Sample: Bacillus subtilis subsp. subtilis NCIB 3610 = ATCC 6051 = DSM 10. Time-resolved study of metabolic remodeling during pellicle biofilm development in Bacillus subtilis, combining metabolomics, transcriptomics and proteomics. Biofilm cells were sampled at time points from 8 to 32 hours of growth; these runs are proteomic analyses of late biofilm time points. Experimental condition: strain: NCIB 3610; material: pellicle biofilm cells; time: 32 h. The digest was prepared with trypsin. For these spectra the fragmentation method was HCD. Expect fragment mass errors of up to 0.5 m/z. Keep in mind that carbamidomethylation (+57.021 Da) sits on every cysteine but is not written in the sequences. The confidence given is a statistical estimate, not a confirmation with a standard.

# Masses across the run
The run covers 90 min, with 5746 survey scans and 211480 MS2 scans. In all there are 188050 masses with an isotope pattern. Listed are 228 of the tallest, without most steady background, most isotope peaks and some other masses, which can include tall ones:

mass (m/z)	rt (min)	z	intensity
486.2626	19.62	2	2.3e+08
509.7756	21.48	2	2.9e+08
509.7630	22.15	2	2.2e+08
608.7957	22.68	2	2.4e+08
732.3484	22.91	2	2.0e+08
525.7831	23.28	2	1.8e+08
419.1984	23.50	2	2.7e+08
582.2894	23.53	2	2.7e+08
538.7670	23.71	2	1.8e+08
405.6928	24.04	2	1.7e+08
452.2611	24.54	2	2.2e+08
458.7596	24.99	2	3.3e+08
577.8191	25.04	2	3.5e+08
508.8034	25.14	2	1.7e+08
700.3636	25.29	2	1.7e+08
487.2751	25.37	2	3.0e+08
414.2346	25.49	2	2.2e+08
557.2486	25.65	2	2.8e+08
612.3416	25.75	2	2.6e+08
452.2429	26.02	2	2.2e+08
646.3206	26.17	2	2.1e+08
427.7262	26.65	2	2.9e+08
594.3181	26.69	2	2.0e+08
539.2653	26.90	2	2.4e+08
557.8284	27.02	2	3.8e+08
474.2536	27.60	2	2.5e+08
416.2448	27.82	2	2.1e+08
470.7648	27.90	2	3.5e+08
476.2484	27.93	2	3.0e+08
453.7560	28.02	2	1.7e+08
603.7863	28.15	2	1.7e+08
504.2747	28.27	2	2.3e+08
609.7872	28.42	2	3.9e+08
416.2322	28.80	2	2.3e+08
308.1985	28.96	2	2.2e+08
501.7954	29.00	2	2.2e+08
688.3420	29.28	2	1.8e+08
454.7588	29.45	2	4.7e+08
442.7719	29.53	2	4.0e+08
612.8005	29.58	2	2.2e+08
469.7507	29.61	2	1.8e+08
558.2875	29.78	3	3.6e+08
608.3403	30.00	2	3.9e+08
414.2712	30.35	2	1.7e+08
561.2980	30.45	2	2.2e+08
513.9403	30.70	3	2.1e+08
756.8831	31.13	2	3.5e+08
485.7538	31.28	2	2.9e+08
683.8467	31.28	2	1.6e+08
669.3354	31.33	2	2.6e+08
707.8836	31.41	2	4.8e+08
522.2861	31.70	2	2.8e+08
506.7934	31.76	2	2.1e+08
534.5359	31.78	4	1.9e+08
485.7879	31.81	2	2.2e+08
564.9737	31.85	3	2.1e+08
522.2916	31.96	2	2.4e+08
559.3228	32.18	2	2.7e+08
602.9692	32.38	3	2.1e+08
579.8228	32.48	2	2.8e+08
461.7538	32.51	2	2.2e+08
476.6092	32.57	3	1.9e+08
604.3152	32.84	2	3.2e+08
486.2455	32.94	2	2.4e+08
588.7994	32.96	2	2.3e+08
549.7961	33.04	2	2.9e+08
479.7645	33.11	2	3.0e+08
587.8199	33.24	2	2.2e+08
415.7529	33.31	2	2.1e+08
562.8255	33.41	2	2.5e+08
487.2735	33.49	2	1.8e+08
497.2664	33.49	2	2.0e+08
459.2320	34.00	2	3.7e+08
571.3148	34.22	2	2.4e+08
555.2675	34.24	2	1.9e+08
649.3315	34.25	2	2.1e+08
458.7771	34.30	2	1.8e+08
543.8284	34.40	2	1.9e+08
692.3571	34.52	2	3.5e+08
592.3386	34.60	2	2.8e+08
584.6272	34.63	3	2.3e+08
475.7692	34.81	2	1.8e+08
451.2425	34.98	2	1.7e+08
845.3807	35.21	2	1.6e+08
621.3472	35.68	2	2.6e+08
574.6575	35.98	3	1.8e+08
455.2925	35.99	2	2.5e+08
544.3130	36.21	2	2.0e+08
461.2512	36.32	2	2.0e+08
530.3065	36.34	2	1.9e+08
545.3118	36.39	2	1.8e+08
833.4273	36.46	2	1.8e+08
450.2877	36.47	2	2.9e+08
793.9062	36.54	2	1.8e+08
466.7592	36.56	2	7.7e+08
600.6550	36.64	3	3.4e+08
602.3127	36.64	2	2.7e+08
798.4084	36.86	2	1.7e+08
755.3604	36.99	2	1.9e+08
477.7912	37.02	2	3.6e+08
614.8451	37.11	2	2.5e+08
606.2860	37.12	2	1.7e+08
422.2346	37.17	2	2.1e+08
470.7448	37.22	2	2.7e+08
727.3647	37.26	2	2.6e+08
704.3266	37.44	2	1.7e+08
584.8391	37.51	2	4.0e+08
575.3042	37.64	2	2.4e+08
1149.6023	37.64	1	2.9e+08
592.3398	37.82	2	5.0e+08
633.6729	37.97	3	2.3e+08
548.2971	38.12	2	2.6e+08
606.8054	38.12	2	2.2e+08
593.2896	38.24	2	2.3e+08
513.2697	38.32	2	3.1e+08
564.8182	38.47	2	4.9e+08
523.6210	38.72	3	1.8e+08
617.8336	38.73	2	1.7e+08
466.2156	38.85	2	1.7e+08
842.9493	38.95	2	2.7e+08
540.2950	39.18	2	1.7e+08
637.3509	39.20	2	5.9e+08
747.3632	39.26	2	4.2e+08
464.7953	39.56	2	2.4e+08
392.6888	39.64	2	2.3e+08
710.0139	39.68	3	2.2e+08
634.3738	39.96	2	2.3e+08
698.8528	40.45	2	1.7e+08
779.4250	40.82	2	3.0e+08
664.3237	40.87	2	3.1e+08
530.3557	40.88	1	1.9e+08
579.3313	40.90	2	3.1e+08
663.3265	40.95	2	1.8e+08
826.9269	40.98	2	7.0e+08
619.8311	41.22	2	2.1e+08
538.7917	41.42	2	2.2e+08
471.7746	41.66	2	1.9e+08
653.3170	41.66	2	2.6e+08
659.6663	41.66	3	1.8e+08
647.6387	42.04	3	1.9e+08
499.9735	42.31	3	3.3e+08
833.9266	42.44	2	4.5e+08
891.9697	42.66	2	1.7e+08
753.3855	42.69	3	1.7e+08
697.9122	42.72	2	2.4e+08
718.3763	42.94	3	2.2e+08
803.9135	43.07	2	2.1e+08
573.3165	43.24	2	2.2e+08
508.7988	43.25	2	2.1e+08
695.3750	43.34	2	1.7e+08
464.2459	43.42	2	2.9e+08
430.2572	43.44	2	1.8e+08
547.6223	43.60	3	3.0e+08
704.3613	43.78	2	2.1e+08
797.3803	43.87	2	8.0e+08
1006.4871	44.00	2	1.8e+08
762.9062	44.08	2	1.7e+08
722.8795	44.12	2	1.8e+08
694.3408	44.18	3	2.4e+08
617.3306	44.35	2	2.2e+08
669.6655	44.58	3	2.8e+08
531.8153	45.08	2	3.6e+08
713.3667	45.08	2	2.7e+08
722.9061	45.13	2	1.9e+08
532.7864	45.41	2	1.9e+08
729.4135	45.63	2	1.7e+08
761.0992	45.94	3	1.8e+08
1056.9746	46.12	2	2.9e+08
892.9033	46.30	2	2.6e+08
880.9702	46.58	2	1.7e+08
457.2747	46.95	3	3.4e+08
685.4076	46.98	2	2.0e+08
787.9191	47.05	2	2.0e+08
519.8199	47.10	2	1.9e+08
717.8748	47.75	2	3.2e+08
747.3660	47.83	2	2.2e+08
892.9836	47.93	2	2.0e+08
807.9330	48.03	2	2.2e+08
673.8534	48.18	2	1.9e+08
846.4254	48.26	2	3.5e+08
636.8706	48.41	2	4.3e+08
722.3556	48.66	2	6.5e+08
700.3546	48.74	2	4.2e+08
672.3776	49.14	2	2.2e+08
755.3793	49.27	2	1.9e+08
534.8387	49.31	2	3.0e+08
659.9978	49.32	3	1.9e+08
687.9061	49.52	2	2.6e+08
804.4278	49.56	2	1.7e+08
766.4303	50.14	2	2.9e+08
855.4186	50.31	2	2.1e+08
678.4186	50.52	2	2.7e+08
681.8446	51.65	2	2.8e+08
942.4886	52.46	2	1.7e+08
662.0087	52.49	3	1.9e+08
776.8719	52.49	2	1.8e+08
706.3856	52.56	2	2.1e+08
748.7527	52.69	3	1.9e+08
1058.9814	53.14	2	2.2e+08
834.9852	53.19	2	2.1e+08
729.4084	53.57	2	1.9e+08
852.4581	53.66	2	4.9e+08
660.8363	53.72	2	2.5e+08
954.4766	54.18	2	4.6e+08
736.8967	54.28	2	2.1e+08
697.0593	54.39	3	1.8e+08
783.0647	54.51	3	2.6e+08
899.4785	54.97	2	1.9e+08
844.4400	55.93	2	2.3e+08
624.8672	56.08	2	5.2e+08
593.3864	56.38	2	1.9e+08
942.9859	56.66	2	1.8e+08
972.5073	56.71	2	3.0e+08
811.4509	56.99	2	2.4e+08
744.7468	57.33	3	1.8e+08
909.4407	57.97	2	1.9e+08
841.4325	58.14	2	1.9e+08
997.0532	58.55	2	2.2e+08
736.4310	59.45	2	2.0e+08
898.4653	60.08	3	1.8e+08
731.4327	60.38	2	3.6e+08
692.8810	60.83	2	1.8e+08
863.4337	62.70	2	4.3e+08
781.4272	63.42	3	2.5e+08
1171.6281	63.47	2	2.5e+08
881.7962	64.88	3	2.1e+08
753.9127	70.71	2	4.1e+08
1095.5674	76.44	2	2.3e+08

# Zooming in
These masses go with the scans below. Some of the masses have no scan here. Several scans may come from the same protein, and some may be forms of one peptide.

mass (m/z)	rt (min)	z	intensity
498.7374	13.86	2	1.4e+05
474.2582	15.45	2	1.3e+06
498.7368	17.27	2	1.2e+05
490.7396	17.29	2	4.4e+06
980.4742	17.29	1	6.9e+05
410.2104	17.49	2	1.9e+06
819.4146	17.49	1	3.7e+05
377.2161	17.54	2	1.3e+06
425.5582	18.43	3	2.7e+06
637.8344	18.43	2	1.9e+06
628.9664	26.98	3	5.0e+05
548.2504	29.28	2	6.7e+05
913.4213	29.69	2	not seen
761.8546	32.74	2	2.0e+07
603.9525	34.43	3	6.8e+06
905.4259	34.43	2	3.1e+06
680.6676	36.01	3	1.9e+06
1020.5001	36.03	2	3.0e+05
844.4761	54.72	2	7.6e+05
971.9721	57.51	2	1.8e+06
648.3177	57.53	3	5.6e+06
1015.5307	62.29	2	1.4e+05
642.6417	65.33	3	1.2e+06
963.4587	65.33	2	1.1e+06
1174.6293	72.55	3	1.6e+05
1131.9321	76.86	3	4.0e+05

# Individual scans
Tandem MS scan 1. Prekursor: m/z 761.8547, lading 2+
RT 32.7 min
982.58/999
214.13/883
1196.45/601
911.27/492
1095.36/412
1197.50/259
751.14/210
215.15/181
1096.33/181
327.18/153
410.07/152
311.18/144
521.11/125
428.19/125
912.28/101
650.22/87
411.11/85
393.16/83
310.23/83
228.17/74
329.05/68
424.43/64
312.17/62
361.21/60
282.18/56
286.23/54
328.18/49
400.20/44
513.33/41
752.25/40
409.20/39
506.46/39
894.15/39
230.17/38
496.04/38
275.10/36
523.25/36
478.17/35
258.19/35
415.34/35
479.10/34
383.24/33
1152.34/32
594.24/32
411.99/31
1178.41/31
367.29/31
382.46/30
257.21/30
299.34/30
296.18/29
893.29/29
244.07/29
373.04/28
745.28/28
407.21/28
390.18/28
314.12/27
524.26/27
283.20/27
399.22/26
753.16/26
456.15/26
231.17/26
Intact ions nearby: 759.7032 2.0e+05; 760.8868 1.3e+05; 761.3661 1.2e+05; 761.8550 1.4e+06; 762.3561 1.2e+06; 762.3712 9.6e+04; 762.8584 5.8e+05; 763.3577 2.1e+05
Assignment: VNITLACTECGER, probability 99%
From: Large ribosomal subunit protein bL33A (rpmGA, P56849)
Fragment ions: b2+ 214.13 | b3-NH3+ 310.23 | b3+ 327.18 | y3+ 361.21 | a4+ 400.20 | b4-H2O+ 410.07 | b4+ 428.19 | y7++ 456.15 | a5+ 513.33 | y4+ 521.11 | b5-H2O+ 523.25 | b6-H2O+ 594.24 | y5+ 650.22 | y6+ 751.14 | y6+ isotope 752.25 | y7-H2O+ 893.29 | y7+ 911.27 | y7+ isotope 912.28 | y9+ 1095.36 | y9+ isotope 1096.33 | y10-H2O+ 1178.41 | y10+ 1196.45 | y10+ isotope 1197.50

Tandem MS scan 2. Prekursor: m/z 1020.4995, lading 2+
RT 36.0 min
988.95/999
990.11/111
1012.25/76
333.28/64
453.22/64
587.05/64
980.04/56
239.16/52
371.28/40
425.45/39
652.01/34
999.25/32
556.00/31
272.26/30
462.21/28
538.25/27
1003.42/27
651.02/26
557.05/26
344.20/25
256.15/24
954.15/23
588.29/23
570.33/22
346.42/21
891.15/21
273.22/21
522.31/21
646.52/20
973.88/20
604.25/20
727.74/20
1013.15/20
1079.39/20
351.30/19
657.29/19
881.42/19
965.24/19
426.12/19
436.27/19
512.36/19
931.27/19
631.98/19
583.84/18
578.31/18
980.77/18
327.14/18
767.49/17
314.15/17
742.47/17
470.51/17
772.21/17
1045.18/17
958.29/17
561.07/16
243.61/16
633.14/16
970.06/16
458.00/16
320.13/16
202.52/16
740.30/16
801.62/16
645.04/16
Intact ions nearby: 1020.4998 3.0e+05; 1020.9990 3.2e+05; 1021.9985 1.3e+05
Assignment: VRDVILAMTSSTDSQM[Oxidation]NR, probability 95%
From: Purine nucleoside phosphorylase DeoD-type (deoD, O34925)
Fragment ions: b2+ 256.15 | b4-NH3+ 453.22 | y5+ 651.02 | y8+ 954.15 | b9+ 999.25

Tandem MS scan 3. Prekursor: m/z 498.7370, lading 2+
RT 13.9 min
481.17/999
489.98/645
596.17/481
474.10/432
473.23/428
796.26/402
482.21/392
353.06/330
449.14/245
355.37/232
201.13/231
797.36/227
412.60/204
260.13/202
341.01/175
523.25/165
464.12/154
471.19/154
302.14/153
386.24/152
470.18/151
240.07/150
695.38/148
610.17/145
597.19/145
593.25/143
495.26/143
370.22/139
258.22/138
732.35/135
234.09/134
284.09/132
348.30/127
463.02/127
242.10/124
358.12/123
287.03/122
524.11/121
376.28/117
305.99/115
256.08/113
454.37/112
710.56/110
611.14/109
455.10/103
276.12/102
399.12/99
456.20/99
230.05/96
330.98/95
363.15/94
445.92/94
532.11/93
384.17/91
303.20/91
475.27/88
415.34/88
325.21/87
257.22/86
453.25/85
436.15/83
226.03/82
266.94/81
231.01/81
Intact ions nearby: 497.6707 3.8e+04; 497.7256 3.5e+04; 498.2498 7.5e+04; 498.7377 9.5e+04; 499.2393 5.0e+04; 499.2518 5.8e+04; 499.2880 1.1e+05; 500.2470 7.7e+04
Assignment: AETVM[Oxidation]SQSK, probability 99%
From: Proton/sodium-glutamate symport protein (gltT, O07605)
Fragment ions: b2+ 201.13 | y2+ 234.09 | b3-H2O+ 284.09 | b3+ 302.14 | y6++ 348.30 | y4+ 449.14 | p-H2O++ 489.98 | y5+ 596.17 | y5+ isotope 597.19 | y6+ 695.38 | y7+ 796.26 | y7+ isotope 797.36

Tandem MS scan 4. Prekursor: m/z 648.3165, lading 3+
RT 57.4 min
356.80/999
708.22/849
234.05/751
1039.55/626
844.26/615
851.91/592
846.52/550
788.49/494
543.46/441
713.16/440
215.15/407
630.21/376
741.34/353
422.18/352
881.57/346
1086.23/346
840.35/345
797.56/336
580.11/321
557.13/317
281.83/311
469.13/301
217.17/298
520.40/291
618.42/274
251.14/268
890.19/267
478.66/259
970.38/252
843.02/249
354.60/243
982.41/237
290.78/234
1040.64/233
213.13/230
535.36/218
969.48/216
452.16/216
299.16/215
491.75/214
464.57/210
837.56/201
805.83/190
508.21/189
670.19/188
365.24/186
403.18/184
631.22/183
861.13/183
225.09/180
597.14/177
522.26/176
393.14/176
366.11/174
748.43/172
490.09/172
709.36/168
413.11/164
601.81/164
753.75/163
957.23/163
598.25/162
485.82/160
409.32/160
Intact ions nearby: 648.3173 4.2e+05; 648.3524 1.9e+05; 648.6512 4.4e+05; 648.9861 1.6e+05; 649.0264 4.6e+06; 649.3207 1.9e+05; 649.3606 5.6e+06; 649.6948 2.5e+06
Assignment: QTTFHDMIEVALHSVSQ, probability 99%
From: Purine nucleoside phosphorylase DeoD-type (deoD, O34925)
Fragment ions: y2+ 234.05 | y4-NH3+ 403.18 | b8-H2O++ 478.66 | y5+ 557.13 | b5-H2O+ 597.14 | b10++ 601.81 | y6+ 670.19 | y7+ 741.34 | b14++ 805.83 | y8+ 840.35 | b15-H2O++ 846.52 | b7+ 861.13 | y9+ 969.48

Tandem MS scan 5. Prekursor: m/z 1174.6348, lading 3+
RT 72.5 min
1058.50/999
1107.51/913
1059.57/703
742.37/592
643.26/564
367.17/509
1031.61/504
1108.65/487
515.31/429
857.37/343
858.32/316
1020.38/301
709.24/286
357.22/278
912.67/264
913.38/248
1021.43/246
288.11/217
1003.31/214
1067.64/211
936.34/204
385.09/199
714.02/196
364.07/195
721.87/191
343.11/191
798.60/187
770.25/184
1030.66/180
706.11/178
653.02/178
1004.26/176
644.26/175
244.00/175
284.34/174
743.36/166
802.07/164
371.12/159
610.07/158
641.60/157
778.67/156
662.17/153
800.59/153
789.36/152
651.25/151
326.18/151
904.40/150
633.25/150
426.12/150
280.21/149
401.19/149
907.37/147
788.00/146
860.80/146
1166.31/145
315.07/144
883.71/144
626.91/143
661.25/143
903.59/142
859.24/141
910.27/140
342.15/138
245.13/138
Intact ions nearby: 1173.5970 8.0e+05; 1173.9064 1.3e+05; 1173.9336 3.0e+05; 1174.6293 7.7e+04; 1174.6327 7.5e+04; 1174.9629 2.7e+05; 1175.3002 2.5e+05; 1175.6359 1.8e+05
Assignment: KISVQGTGMGVPSISIYVNELIQSYDVQNLIR, probability 90%
From: Purine nucleoside phosphorylase DeoD-type (deoD, O34925)
Fragment ions: y2+ 288.11 | y3+ 401.19 | y4+ 515.31 | y5+ 643.26 | y5+ isotope 644.26 | b15++ 721.87 | y6+ 742.37 | y6+ isotope 743.36 | b16++ 778.67 | y7+ 857.37 | y8+ 1020.38 | y8+ isotope 1021.43 | b11+ 1058.50 | b11+ isotope 1059.57 | y9+ 1107.51 | y9+ isotope 1108.65

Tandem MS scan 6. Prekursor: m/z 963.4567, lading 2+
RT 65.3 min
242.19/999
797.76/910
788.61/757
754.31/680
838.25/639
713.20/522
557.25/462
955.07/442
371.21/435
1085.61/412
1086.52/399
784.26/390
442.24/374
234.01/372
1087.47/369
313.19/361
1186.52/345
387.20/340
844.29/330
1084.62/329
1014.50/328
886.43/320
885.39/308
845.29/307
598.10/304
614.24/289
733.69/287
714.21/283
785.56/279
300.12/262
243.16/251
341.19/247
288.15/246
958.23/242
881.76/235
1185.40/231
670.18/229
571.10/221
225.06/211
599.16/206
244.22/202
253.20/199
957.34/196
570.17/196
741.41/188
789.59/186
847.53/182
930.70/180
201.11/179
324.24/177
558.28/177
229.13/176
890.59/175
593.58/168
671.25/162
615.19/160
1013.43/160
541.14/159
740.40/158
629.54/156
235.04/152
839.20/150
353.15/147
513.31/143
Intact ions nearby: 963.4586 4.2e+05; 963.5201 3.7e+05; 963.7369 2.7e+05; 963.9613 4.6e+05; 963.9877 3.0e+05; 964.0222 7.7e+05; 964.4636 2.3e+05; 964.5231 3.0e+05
Relative to scan 4, this peptide measures about 17.03 Da lighter. Shared peaks include that scan's y2+, y5+, y6+ and y7+. Shifted by that mass: that scan's b7+ to 844.29.
Assignment: [Gln->pyro-Glu]-QTTFHDMIEVALHSVSQ, probability 99%
From: Purine nucleoside phosphorylase DeoD-type (deoD, O34925)
Fragment ions: y2+ 234.01 | y5+ 557.25 | y5+ isotope 558.28 | a5+ 570.17 | b5+ 598.10 | y6+ 670.18 | b6+ 713.20 | b6+ isotope 714.21 | y7+ 741.41 | b7+ 844.29 | b16++ 890.59 | b8+ 957.34 | b10+ 1185.40

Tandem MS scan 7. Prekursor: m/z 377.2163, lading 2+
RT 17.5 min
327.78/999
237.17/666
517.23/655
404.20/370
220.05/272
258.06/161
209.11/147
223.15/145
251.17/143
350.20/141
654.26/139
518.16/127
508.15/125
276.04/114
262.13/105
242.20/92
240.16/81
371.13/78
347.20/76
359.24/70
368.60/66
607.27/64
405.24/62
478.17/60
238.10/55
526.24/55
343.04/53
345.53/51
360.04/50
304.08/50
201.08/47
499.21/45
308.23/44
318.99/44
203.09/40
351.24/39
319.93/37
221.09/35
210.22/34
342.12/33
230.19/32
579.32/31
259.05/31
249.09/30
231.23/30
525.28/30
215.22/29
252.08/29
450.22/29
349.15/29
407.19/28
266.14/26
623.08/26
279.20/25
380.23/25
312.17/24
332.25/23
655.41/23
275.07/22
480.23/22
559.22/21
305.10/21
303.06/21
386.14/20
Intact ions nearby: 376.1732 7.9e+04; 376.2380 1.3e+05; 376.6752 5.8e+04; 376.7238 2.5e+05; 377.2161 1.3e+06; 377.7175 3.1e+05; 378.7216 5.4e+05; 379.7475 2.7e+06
Assignment: VHIGAEK, probability 99%
From: Purine nucleoside phosphorylase DeoD-type (deoD, O34925)
Fragment ions: a2+ 209.11 | b2-NH3+ 220.05 | b2+ 237.17 | y2-H2O+ 258.06 | y2+ 276.04 | y6++ 327.78 | b3-H2O+ 332.25 | y3+ 347.20 | b3+ 350.20 | b3+ isotope 351.24 | y4-H2O+ 386.14 | y4+ 404.20 | y4+ isotope 405.24 | b4+ 407.19 | b5+ 478.17 | y5-H2O+ 499.21 | y5+ 517.23 | y5+ isotope 518.16 | b6+ 607.27 | y6+ 654.26 | y6+ isotope 655.41

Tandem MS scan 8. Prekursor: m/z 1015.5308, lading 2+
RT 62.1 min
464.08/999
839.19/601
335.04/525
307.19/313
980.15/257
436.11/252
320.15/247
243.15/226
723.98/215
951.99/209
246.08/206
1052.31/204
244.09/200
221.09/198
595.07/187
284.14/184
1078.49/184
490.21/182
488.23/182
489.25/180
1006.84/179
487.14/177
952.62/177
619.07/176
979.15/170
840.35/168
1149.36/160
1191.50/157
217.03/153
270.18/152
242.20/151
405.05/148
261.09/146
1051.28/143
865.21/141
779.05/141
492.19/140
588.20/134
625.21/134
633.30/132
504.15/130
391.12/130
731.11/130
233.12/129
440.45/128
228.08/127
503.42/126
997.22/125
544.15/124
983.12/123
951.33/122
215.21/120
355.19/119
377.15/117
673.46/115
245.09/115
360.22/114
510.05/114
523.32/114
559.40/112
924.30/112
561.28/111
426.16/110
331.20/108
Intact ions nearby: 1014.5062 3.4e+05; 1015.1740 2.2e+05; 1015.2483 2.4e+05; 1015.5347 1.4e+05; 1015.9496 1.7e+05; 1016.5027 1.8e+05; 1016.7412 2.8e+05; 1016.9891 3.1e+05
Assignment: YGVLGVEMETTALYTLAAK, probability 90%
From: Purine nucleoside phosphorylase DeoD-type (deoD, O34925)
Fragment ions: b2+ 221.09 | b3+ 320.15 | b5+ 490.21 | y5+ 503.42 | a6+ 561.28

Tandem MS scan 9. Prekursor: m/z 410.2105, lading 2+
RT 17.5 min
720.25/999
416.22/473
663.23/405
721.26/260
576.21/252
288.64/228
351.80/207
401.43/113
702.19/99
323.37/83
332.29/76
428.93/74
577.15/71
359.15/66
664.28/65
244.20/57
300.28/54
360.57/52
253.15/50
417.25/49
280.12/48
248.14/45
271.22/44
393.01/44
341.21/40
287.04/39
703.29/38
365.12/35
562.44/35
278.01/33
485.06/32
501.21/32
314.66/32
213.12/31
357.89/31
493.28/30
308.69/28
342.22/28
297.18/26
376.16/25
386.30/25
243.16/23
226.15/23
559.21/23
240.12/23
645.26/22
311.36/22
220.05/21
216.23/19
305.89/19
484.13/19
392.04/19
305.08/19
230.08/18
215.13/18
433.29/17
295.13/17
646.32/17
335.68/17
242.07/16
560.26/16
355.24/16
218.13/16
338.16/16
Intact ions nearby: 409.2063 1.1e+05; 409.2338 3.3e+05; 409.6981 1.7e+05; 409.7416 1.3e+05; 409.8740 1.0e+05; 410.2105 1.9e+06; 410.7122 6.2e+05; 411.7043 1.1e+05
Assignment: VGSCGAIR, probability 99%
From: Purine nucleoside phosphorylase DeoD-type (deoD, O34925)
Fragment ions: b3+ 244.20 | y5++ 288.64 | y7-H2O++ 351.80 | y3+ 359.15 | p-H2O++ 401.43 | y4+ 416.22 | y4+ isotope 417.25 | y5-NH3+ 559.21 | y5+ 576.21 | y5+ isotope 577.15 | y6+ 663.23 | y6+ isotope 664.28 | y7-H2O+ 702.19 | y7+ 720.25 | y7+ isotope 721.26

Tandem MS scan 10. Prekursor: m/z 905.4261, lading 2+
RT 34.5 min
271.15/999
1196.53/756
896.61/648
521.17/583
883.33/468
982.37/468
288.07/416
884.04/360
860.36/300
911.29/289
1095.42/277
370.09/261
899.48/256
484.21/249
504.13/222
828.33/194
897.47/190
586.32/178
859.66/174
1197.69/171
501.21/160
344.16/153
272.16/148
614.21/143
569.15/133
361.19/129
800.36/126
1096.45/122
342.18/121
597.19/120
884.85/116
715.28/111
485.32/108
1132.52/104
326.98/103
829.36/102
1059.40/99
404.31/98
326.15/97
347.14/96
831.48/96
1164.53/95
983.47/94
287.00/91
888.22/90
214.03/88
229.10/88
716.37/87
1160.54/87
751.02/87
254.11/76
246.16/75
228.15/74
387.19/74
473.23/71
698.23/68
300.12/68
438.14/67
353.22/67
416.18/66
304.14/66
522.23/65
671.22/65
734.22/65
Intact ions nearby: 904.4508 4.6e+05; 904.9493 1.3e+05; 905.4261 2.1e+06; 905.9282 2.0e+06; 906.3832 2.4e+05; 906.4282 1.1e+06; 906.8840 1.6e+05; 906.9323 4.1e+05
Against scan 1, this peptide measures about 287.14 Da heavier. Shared peaks include scan 1's y3+, y4+, y7+, y9+ and y10+. Shifted by that mass: scan 1's b2+ to 501.21 (b4+ here), b3+ to 614.21 (b5+ here), b4+ to 715.28 (b6+ here).
Assignment: MRVNITLACTECGER, probability 99%
From: Large ribosomal subunit protein bL33A (rpmGA, P56849)
Fragment ions: b2-NH3+ 271.15 | b2+ 288.07 | y2+ 304.14 | y3-NH3+ 344.16 | y3+ 361.19 | b3-NH3+ 370.09 | b3+ 387.19 | a4+ 473.23 | b4-NH3+ 484.21 | b4-NH3+ isotope 485.32 | b4+ 501.21 | y4-NH3+ 504.13 | y4+ 521.17 | y4+ isotope 522.23 | a5+ 586.32 | b5-NH3+ 597.19 | b5+ 614.21 | b6-NH3+ 698.23 | b6+ 715.28 | y6-NH3+ 734.22 | b7+ 828.33 | b7+ isotope 829.36 | p-H2O++ 896.61 | b8+ 899.48 | y7+ 911.29 | y8+ 982.37 | y8+ isotope 983.47 | b9+ 1059.40 | y9+ 1095.42 | y9+ isotope 1096.45 | a10+ 1132.52 | b10+ 1160.54 | y10+ 1196.53 | y10+ isotope 1197.69

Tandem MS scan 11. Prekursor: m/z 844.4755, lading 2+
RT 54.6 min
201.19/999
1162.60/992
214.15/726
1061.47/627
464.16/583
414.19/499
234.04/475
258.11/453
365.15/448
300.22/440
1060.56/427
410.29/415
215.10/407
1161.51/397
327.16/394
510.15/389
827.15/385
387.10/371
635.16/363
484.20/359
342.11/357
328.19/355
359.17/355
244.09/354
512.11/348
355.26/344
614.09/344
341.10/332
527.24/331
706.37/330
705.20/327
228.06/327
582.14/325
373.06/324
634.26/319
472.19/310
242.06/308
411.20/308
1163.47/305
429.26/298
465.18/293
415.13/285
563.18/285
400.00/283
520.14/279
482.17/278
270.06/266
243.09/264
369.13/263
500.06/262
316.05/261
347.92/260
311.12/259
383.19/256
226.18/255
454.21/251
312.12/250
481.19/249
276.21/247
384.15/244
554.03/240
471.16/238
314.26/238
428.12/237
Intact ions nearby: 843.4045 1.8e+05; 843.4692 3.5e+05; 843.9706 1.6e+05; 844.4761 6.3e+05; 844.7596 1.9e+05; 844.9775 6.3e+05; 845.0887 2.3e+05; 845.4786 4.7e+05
Assignment: TVVNLTGNALAAVVMSK, probability 99%
From: Proton/sodium-glutamate symport protein (gltT, O07605)
Fragment ions: b2+ 201.19 | y2+ 234.04 | b3+ 300.22 | y3+ 365.15 | b4+ 414.19 | y4+ 464.16 | b5+ 527.24 | y5+ 563.18 | y6+ 634.26 | y7+ 705.20 | y11+ 1060.56 | y12+ 1161.51

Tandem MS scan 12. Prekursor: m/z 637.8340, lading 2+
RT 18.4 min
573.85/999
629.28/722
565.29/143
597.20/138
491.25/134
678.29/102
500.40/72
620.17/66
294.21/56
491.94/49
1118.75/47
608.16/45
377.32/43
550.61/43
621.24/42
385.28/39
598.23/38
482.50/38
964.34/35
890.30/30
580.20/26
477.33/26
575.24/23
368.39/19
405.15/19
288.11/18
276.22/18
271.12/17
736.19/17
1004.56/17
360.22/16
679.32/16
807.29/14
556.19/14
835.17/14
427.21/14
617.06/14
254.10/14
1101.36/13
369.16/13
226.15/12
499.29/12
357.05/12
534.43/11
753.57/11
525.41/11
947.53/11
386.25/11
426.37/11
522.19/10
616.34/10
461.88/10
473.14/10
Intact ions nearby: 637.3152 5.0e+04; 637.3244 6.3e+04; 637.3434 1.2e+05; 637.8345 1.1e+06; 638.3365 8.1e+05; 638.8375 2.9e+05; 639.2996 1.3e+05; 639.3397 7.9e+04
Assignment: RNNPDRVEFK, probability 99%
From: Large ribosomal subunit protein bL33A (rpmGA, P56849)
Fragment ions: y2+ 294.21 | b6++ 377.32 | b3+ 385.28 | b3+ isotope 386.25 | b8++ 491.25 | b5-NH3+ 580.20 | b5+ 597.20 | b5+ isotope 598.23 | p-H2O++ 629.28 | y5+ 678.29 | y5+ isotope 679.32 | y7+ 890.30 | b8-NH3+ 964.34 | y9+ 1118.75

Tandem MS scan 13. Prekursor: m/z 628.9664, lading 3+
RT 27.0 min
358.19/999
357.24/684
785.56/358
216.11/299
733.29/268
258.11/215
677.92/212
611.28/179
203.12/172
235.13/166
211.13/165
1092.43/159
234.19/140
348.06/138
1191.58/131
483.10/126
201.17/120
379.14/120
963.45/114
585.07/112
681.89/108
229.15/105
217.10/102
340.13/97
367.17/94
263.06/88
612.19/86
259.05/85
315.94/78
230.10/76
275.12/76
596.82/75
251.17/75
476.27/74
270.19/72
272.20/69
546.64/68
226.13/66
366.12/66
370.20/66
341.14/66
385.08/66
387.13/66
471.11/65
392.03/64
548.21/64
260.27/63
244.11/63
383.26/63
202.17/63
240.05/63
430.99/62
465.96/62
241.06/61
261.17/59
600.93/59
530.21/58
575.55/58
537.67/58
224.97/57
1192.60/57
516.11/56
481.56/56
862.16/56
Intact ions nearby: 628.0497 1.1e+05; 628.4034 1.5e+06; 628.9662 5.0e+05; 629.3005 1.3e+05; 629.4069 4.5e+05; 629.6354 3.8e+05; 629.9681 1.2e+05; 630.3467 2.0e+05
Assignment: SDISQYVETEKEQSNK, probability 99%
From: Proton/sodium-glutamate symport protein (gltT, O07605)
Fragment ions: b2+ 203.12 | y2-NH3+ 244.11 | y3+ 348.06 | y6++ 367.17 | b4-H2O+ 385.08 | y4+ 476.27 | y9-H2O++ 537.67 | y9++ 546.64 | y11++ 677.92 | y6+ 733.29 | y13++ 785.56 | y8+ 963.45 | y9+ 1092.43 | y10+ 1191.58 | y10+ isotope 1192.60

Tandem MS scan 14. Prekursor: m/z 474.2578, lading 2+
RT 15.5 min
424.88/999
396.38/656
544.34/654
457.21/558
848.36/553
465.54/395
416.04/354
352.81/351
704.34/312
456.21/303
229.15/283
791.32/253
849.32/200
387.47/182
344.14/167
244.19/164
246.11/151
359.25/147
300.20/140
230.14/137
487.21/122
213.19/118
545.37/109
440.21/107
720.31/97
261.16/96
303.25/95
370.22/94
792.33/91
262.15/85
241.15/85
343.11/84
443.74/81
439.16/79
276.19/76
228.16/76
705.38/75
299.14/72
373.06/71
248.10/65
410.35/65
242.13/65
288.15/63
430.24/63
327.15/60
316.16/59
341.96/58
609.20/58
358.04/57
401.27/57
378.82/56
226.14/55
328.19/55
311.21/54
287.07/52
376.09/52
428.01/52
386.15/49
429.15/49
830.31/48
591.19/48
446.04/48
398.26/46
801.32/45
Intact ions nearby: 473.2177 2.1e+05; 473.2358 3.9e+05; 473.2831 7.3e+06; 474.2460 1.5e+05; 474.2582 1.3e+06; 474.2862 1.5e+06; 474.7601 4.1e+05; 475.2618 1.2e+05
Against scan 9, this peptide measures about 128.09 Da heavier. Shifted by that mass, divided by the ion's charge: scan 9's y3+ to 487.21 (y4+ here), y4+ to 544.34 (y5+ here), y5+ to 704.34 (y6+ here), y5++ to 352.81 (y6++ here), y6+ to 791.32 (y7+ here).
Assignment: VGSCGAIRK, probability 99%
From: Purine nucleoside phosphorylase DeoD-type (deoD, O34925)
Fragment ions: b3-H2O+ 226.14 | b3+ or y4++ 244.19 | y2+ 303.25 | y6++ 352.81 | a4+ 376.09 | b4-H2O+ 386.15 | y7++ 396.38 | y3-H2O+ 398.26 | y8++ 424.88 | p-H2O++ 465.54 | y4+ 487.21 | y5+ 544.34 | y5+ isotope 545.37 | y6+ 704.34 | y6+ isotope 705.38 | y7+ 791.32 | y7+ isotope 792.33 | b8+ 801.32 | y8-H2O+ 830.31 | y8+ 848.36 | y8+ isotope 849.32

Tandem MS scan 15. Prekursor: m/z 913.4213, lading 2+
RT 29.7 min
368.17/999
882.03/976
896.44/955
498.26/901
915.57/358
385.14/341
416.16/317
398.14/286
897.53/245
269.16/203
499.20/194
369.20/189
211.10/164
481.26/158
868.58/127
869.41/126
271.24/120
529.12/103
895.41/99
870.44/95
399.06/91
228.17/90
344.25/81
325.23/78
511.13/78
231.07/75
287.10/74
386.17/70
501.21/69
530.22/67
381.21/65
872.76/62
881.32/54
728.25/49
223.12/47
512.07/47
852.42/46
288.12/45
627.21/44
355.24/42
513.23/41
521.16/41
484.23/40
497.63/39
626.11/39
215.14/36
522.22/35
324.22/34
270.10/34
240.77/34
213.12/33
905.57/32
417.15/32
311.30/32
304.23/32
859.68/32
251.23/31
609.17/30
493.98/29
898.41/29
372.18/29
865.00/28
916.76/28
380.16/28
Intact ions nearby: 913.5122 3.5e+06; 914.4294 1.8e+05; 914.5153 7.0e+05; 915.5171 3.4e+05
Assignment: M[Oxidation]RVNITLACTECGER, probability 60%
From: Large ribosomal subunit protein bL33A (rpmGA, P56849), if the peptide is right
Fragment ions: y3-NH3+ 344.25 | b3-H2O+ 385.14 | y4+ 521.16 | b8+ 915.57 | b8+ isotope 916.76

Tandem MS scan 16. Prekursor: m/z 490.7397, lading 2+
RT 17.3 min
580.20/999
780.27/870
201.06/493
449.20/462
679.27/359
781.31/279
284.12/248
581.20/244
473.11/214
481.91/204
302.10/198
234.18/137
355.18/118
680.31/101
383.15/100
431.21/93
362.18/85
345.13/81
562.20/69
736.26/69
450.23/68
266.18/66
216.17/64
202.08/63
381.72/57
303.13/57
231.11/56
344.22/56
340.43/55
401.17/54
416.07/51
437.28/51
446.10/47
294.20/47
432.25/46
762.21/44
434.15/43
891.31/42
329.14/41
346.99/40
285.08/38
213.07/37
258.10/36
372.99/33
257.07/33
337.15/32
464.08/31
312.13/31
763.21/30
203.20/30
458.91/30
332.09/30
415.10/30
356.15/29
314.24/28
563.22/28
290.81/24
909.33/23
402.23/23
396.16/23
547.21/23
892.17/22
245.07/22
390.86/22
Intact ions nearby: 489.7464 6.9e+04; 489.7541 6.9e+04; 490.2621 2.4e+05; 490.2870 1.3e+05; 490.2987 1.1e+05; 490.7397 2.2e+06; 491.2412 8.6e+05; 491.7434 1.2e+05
Against scan 3, the neutral mass is about 15.99 Da lighter. The peaks in common include scan 3's b2+, b3+, y2+ and y4+. Shifted by that mass: scan 3's y5+ to 580.20, y6+ to 679.27, y7+ to 780.27.
Assignment: AETVMSQSK, probability 99%
From: Proton/sodium-glutamate symport protein (gltT, O07605)
Fragment ions: b2+ 201.06 | y2+ 234.18 | b3-H2O+ 284.12 | b3+ 302.10 | y3-H2O+ 344.22 | y3-NH3+ 345.13 | y3+ 362.18 | b4-H2O+ 383.15 | b4+ 401.17 | y4-H2O+ 431.21 | y4+ 449.20 | y4+ isotope 450.23 | p-H2O++ 481.91 | y5-H2O+ 562.20 | y5+ 580.20 | y5+ isotope 581.20 | y6+ 679.27 | y6+ isotope 680.31 | y7+ 780.27 | y7+ isotope 781.31 | y8-H2O+ 891.31 | y8-H2O+ isotope 892.17 | y8+ 909.33

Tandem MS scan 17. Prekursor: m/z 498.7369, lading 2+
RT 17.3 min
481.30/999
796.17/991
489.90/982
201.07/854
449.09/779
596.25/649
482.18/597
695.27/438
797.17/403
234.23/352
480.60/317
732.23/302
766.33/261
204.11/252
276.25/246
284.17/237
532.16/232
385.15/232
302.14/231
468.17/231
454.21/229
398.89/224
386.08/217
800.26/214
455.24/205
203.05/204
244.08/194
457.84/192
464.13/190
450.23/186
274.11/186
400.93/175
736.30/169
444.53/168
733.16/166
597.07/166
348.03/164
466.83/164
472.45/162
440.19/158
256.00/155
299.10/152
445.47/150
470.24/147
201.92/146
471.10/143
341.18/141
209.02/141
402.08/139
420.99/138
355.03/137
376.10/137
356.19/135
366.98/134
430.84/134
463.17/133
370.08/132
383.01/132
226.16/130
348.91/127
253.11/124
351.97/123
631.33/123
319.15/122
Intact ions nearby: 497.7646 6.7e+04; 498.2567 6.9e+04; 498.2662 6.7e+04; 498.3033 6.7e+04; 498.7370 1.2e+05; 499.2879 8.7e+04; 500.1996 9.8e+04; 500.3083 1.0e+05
The same precursor as scan 3, but 3 min later. The peaks in common include scan 3's b2+, b3+, y2+, y4+, y5+, y6+ and y7+.
Assignment: AETVM[Oxidation]SQSK, probability 99%
From: Proton/sodium-glutamate symport protein (gltT, O07605)
Fragment ions: b2+ 201.07 | y2+ 234.23 | a3+ 274.11 | b3-H2O+ 284.17 | b3+ 302.14 | y7++ 398.89 | y4+ 449.09 | y4+ isotope 450.23 | p-H2O++ 489.90 | y5+ 596.25 | y5+ isotope 597.07 | y6+ 695.27 | y7+ 796.17 | y7+ isotope 797.17

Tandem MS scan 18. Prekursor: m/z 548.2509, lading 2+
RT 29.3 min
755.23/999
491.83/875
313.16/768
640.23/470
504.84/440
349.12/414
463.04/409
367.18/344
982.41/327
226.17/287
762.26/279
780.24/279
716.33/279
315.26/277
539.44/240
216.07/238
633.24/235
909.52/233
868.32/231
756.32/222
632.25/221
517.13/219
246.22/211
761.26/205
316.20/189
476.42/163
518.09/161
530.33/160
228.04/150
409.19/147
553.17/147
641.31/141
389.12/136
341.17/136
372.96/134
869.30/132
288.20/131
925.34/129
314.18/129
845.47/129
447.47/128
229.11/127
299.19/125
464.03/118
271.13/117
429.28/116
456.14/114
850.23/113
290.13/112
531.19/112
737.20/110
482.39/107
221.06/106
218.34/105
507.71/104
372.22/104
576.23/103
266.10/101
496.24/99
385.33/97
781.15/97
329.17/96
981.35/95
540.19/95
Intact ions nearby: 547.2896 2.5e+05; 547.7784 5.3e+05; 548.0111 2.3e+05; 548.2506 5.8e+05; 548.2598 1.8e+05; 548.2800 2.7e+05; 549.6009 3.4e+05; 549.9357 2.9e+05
Assignment: WEGM[Oxidation]FNPAK, probability 90%
From: Proton/sodium-glutamate symport protein (gltT, O07605)
Fragment ions: y2+ 218.34 | a2+ 288.20 | y3+ 315.26 | y4+ 429.28 | p-H2O++ 539.44 | y5+ 576.23 | y7+ 780.24 | y7+ isotope 781.15 | y8+ 909.52

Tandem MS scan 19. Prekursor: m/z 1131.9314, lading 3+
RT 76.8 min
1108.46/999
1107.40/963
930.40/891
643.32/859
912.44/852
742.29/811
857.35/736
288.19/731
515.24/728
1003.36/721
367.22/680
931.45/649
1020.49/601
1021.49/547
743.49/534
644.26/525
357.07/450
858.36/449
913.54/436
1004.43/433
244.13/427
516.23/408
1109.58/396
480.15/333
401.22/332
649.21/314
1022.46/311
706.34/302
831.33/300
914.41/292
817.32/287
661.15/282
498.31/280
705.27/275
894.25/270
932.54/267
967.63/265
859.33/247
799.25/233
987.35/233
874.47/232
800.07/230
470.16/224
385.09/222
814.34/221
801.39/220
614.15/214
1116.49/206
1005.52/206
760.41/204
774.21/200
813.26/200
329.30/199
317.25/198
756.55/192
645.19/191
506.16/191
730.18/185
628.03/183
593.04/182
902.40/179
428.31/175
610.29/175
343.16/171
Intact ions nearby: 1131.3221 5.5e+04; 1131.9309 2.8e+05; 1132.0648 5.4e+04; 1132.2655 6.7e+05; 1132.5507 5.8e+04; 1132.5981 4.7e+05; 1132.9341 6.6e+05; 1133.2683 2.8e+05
Against scan 5, this peptide measures about 128.11 Da lighter. Recurring here: scan 5's y2+, y3+, y4+, y6+, y7+, y8+ and y9+. Moved by the same mass: that scan's b11+ to 930.40 (b10+ here).
Assignment: ISVQGTGMGVPSISIYVNELIQSYDVQNLIR, probability 90%
From: Purine nucleoside phosphorylase DeoD-type (deoD, O34925)
Fragment ions: y2+ 288.19 | y3+ 401.22 | b4+ 428.31 | y4+ 515.24 | y5+ or b7+ 643.32 | b15-H2O++ 705.27 | y6+ 742.29 | b8+ 774.21 | b9-H2O+ 813.26 | b9-NH3+ 814.34 | b9+ 831.33 | y7+ 857.35 | y7+ isotope 858.36 | b10-H2O+ 912.44 | b10-H2O+ isotope 913.54 | b10+ 930.40 | b10+ isotope 931.45 | y8+ 1020.49 | y9+ 1107.40

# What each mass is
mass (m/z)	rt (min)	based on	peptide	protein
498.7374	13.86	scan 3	AETVM[Oxidation]SQSK	gltT
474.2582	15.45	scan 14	VGSCGAIRK	deoD
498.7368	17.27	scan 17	AETVM[Oxidation]SQSK	gltT
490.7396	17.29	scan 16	AETVMSQSK	gltT
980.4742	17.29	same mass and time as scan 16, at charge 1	AETVMSQSK	gltT
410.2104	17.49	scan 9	VGSCGAIR	deoD
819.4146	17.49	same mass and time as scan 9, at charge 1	VGSCGAIR	deoD
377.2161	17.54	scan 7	VHIGAEK	deoD
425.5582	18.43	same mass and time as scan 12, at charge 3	RNNPDRVEFK	rpmGA
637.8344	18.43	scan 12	RNNPDRVEFK	rpmGA
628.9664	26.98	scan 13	SDISQYVETEKEQSNK	gltT
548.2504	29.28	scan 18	WEGM[Oxidation]FNPAK	gltT
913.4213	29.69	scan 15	M[Oxidation]RVNITLACTECGER (uncertain)	rpmGA, if the peptide is right
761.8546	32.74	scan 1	VNITLACTECGER	rpmGA
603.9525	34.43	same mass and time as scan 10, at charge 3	MRVNITLACTECGER	rpmGA
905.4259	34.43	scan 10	MRVNITLACTECGER	rpmGA
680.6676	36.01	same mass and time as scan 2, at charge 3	VRDVILAMTSSTDSQM[Oxidation]NR	deoD
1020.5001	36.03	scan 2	VRDVILAMTSSTDSQM[Oxidation]NR	deoD
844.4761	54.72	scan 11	TVVNLTGNALAAVVMSK	gltT
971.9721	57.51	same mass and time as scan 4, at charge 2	QTTFHDMIEVALHSVSQ	deoD
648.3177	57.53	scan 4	QTTFHDMIEVALHSVSQ	deoD
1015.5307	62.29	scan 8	YGVLGVEMETTALYTLAAK	deoD
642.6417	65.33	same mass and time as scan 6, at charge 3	[Gln->pyro-Glu]-QTTFHDMIEVALHSVSQ	deoD
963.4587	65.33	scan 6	[Gln->pyro-Glu]-QTTFHDMIEVALHSVSQ	deoD
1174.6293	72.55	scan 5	KISVQGTGMGVPSISIYVNELIQSYDVQNLIR	deoD
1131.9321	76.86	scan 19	ISVQGTGMGVPSISIYVNELIQSYDVQNLIR	deoD

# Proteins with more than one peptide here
- Scans 1, 10 and 12: 3 peptides of Large ribosomal subunit protein bL33A (rpmGA, P56849). These scans cover residues 1-15 and 24-33 of its 49 residues. Scan 15 may belong here too.
- Scans 2, 4, 5, 6, 7, 8, 9, 14 and 19: 8 peptides of Purine nucleoside phosphorylase DeoD-type (deoD, O34925). These scans cover residues 3-9, 56-96, 100-117, 172-190 and 217-233 of its 233 residues.
- Scans 3, 11, 13, 16, 17 and 18: 4 peptides of Proton/sodium-glutamate symport protein (gltT, O07605). These scans cover residues 115-130 and 386-420 of its 429 residues.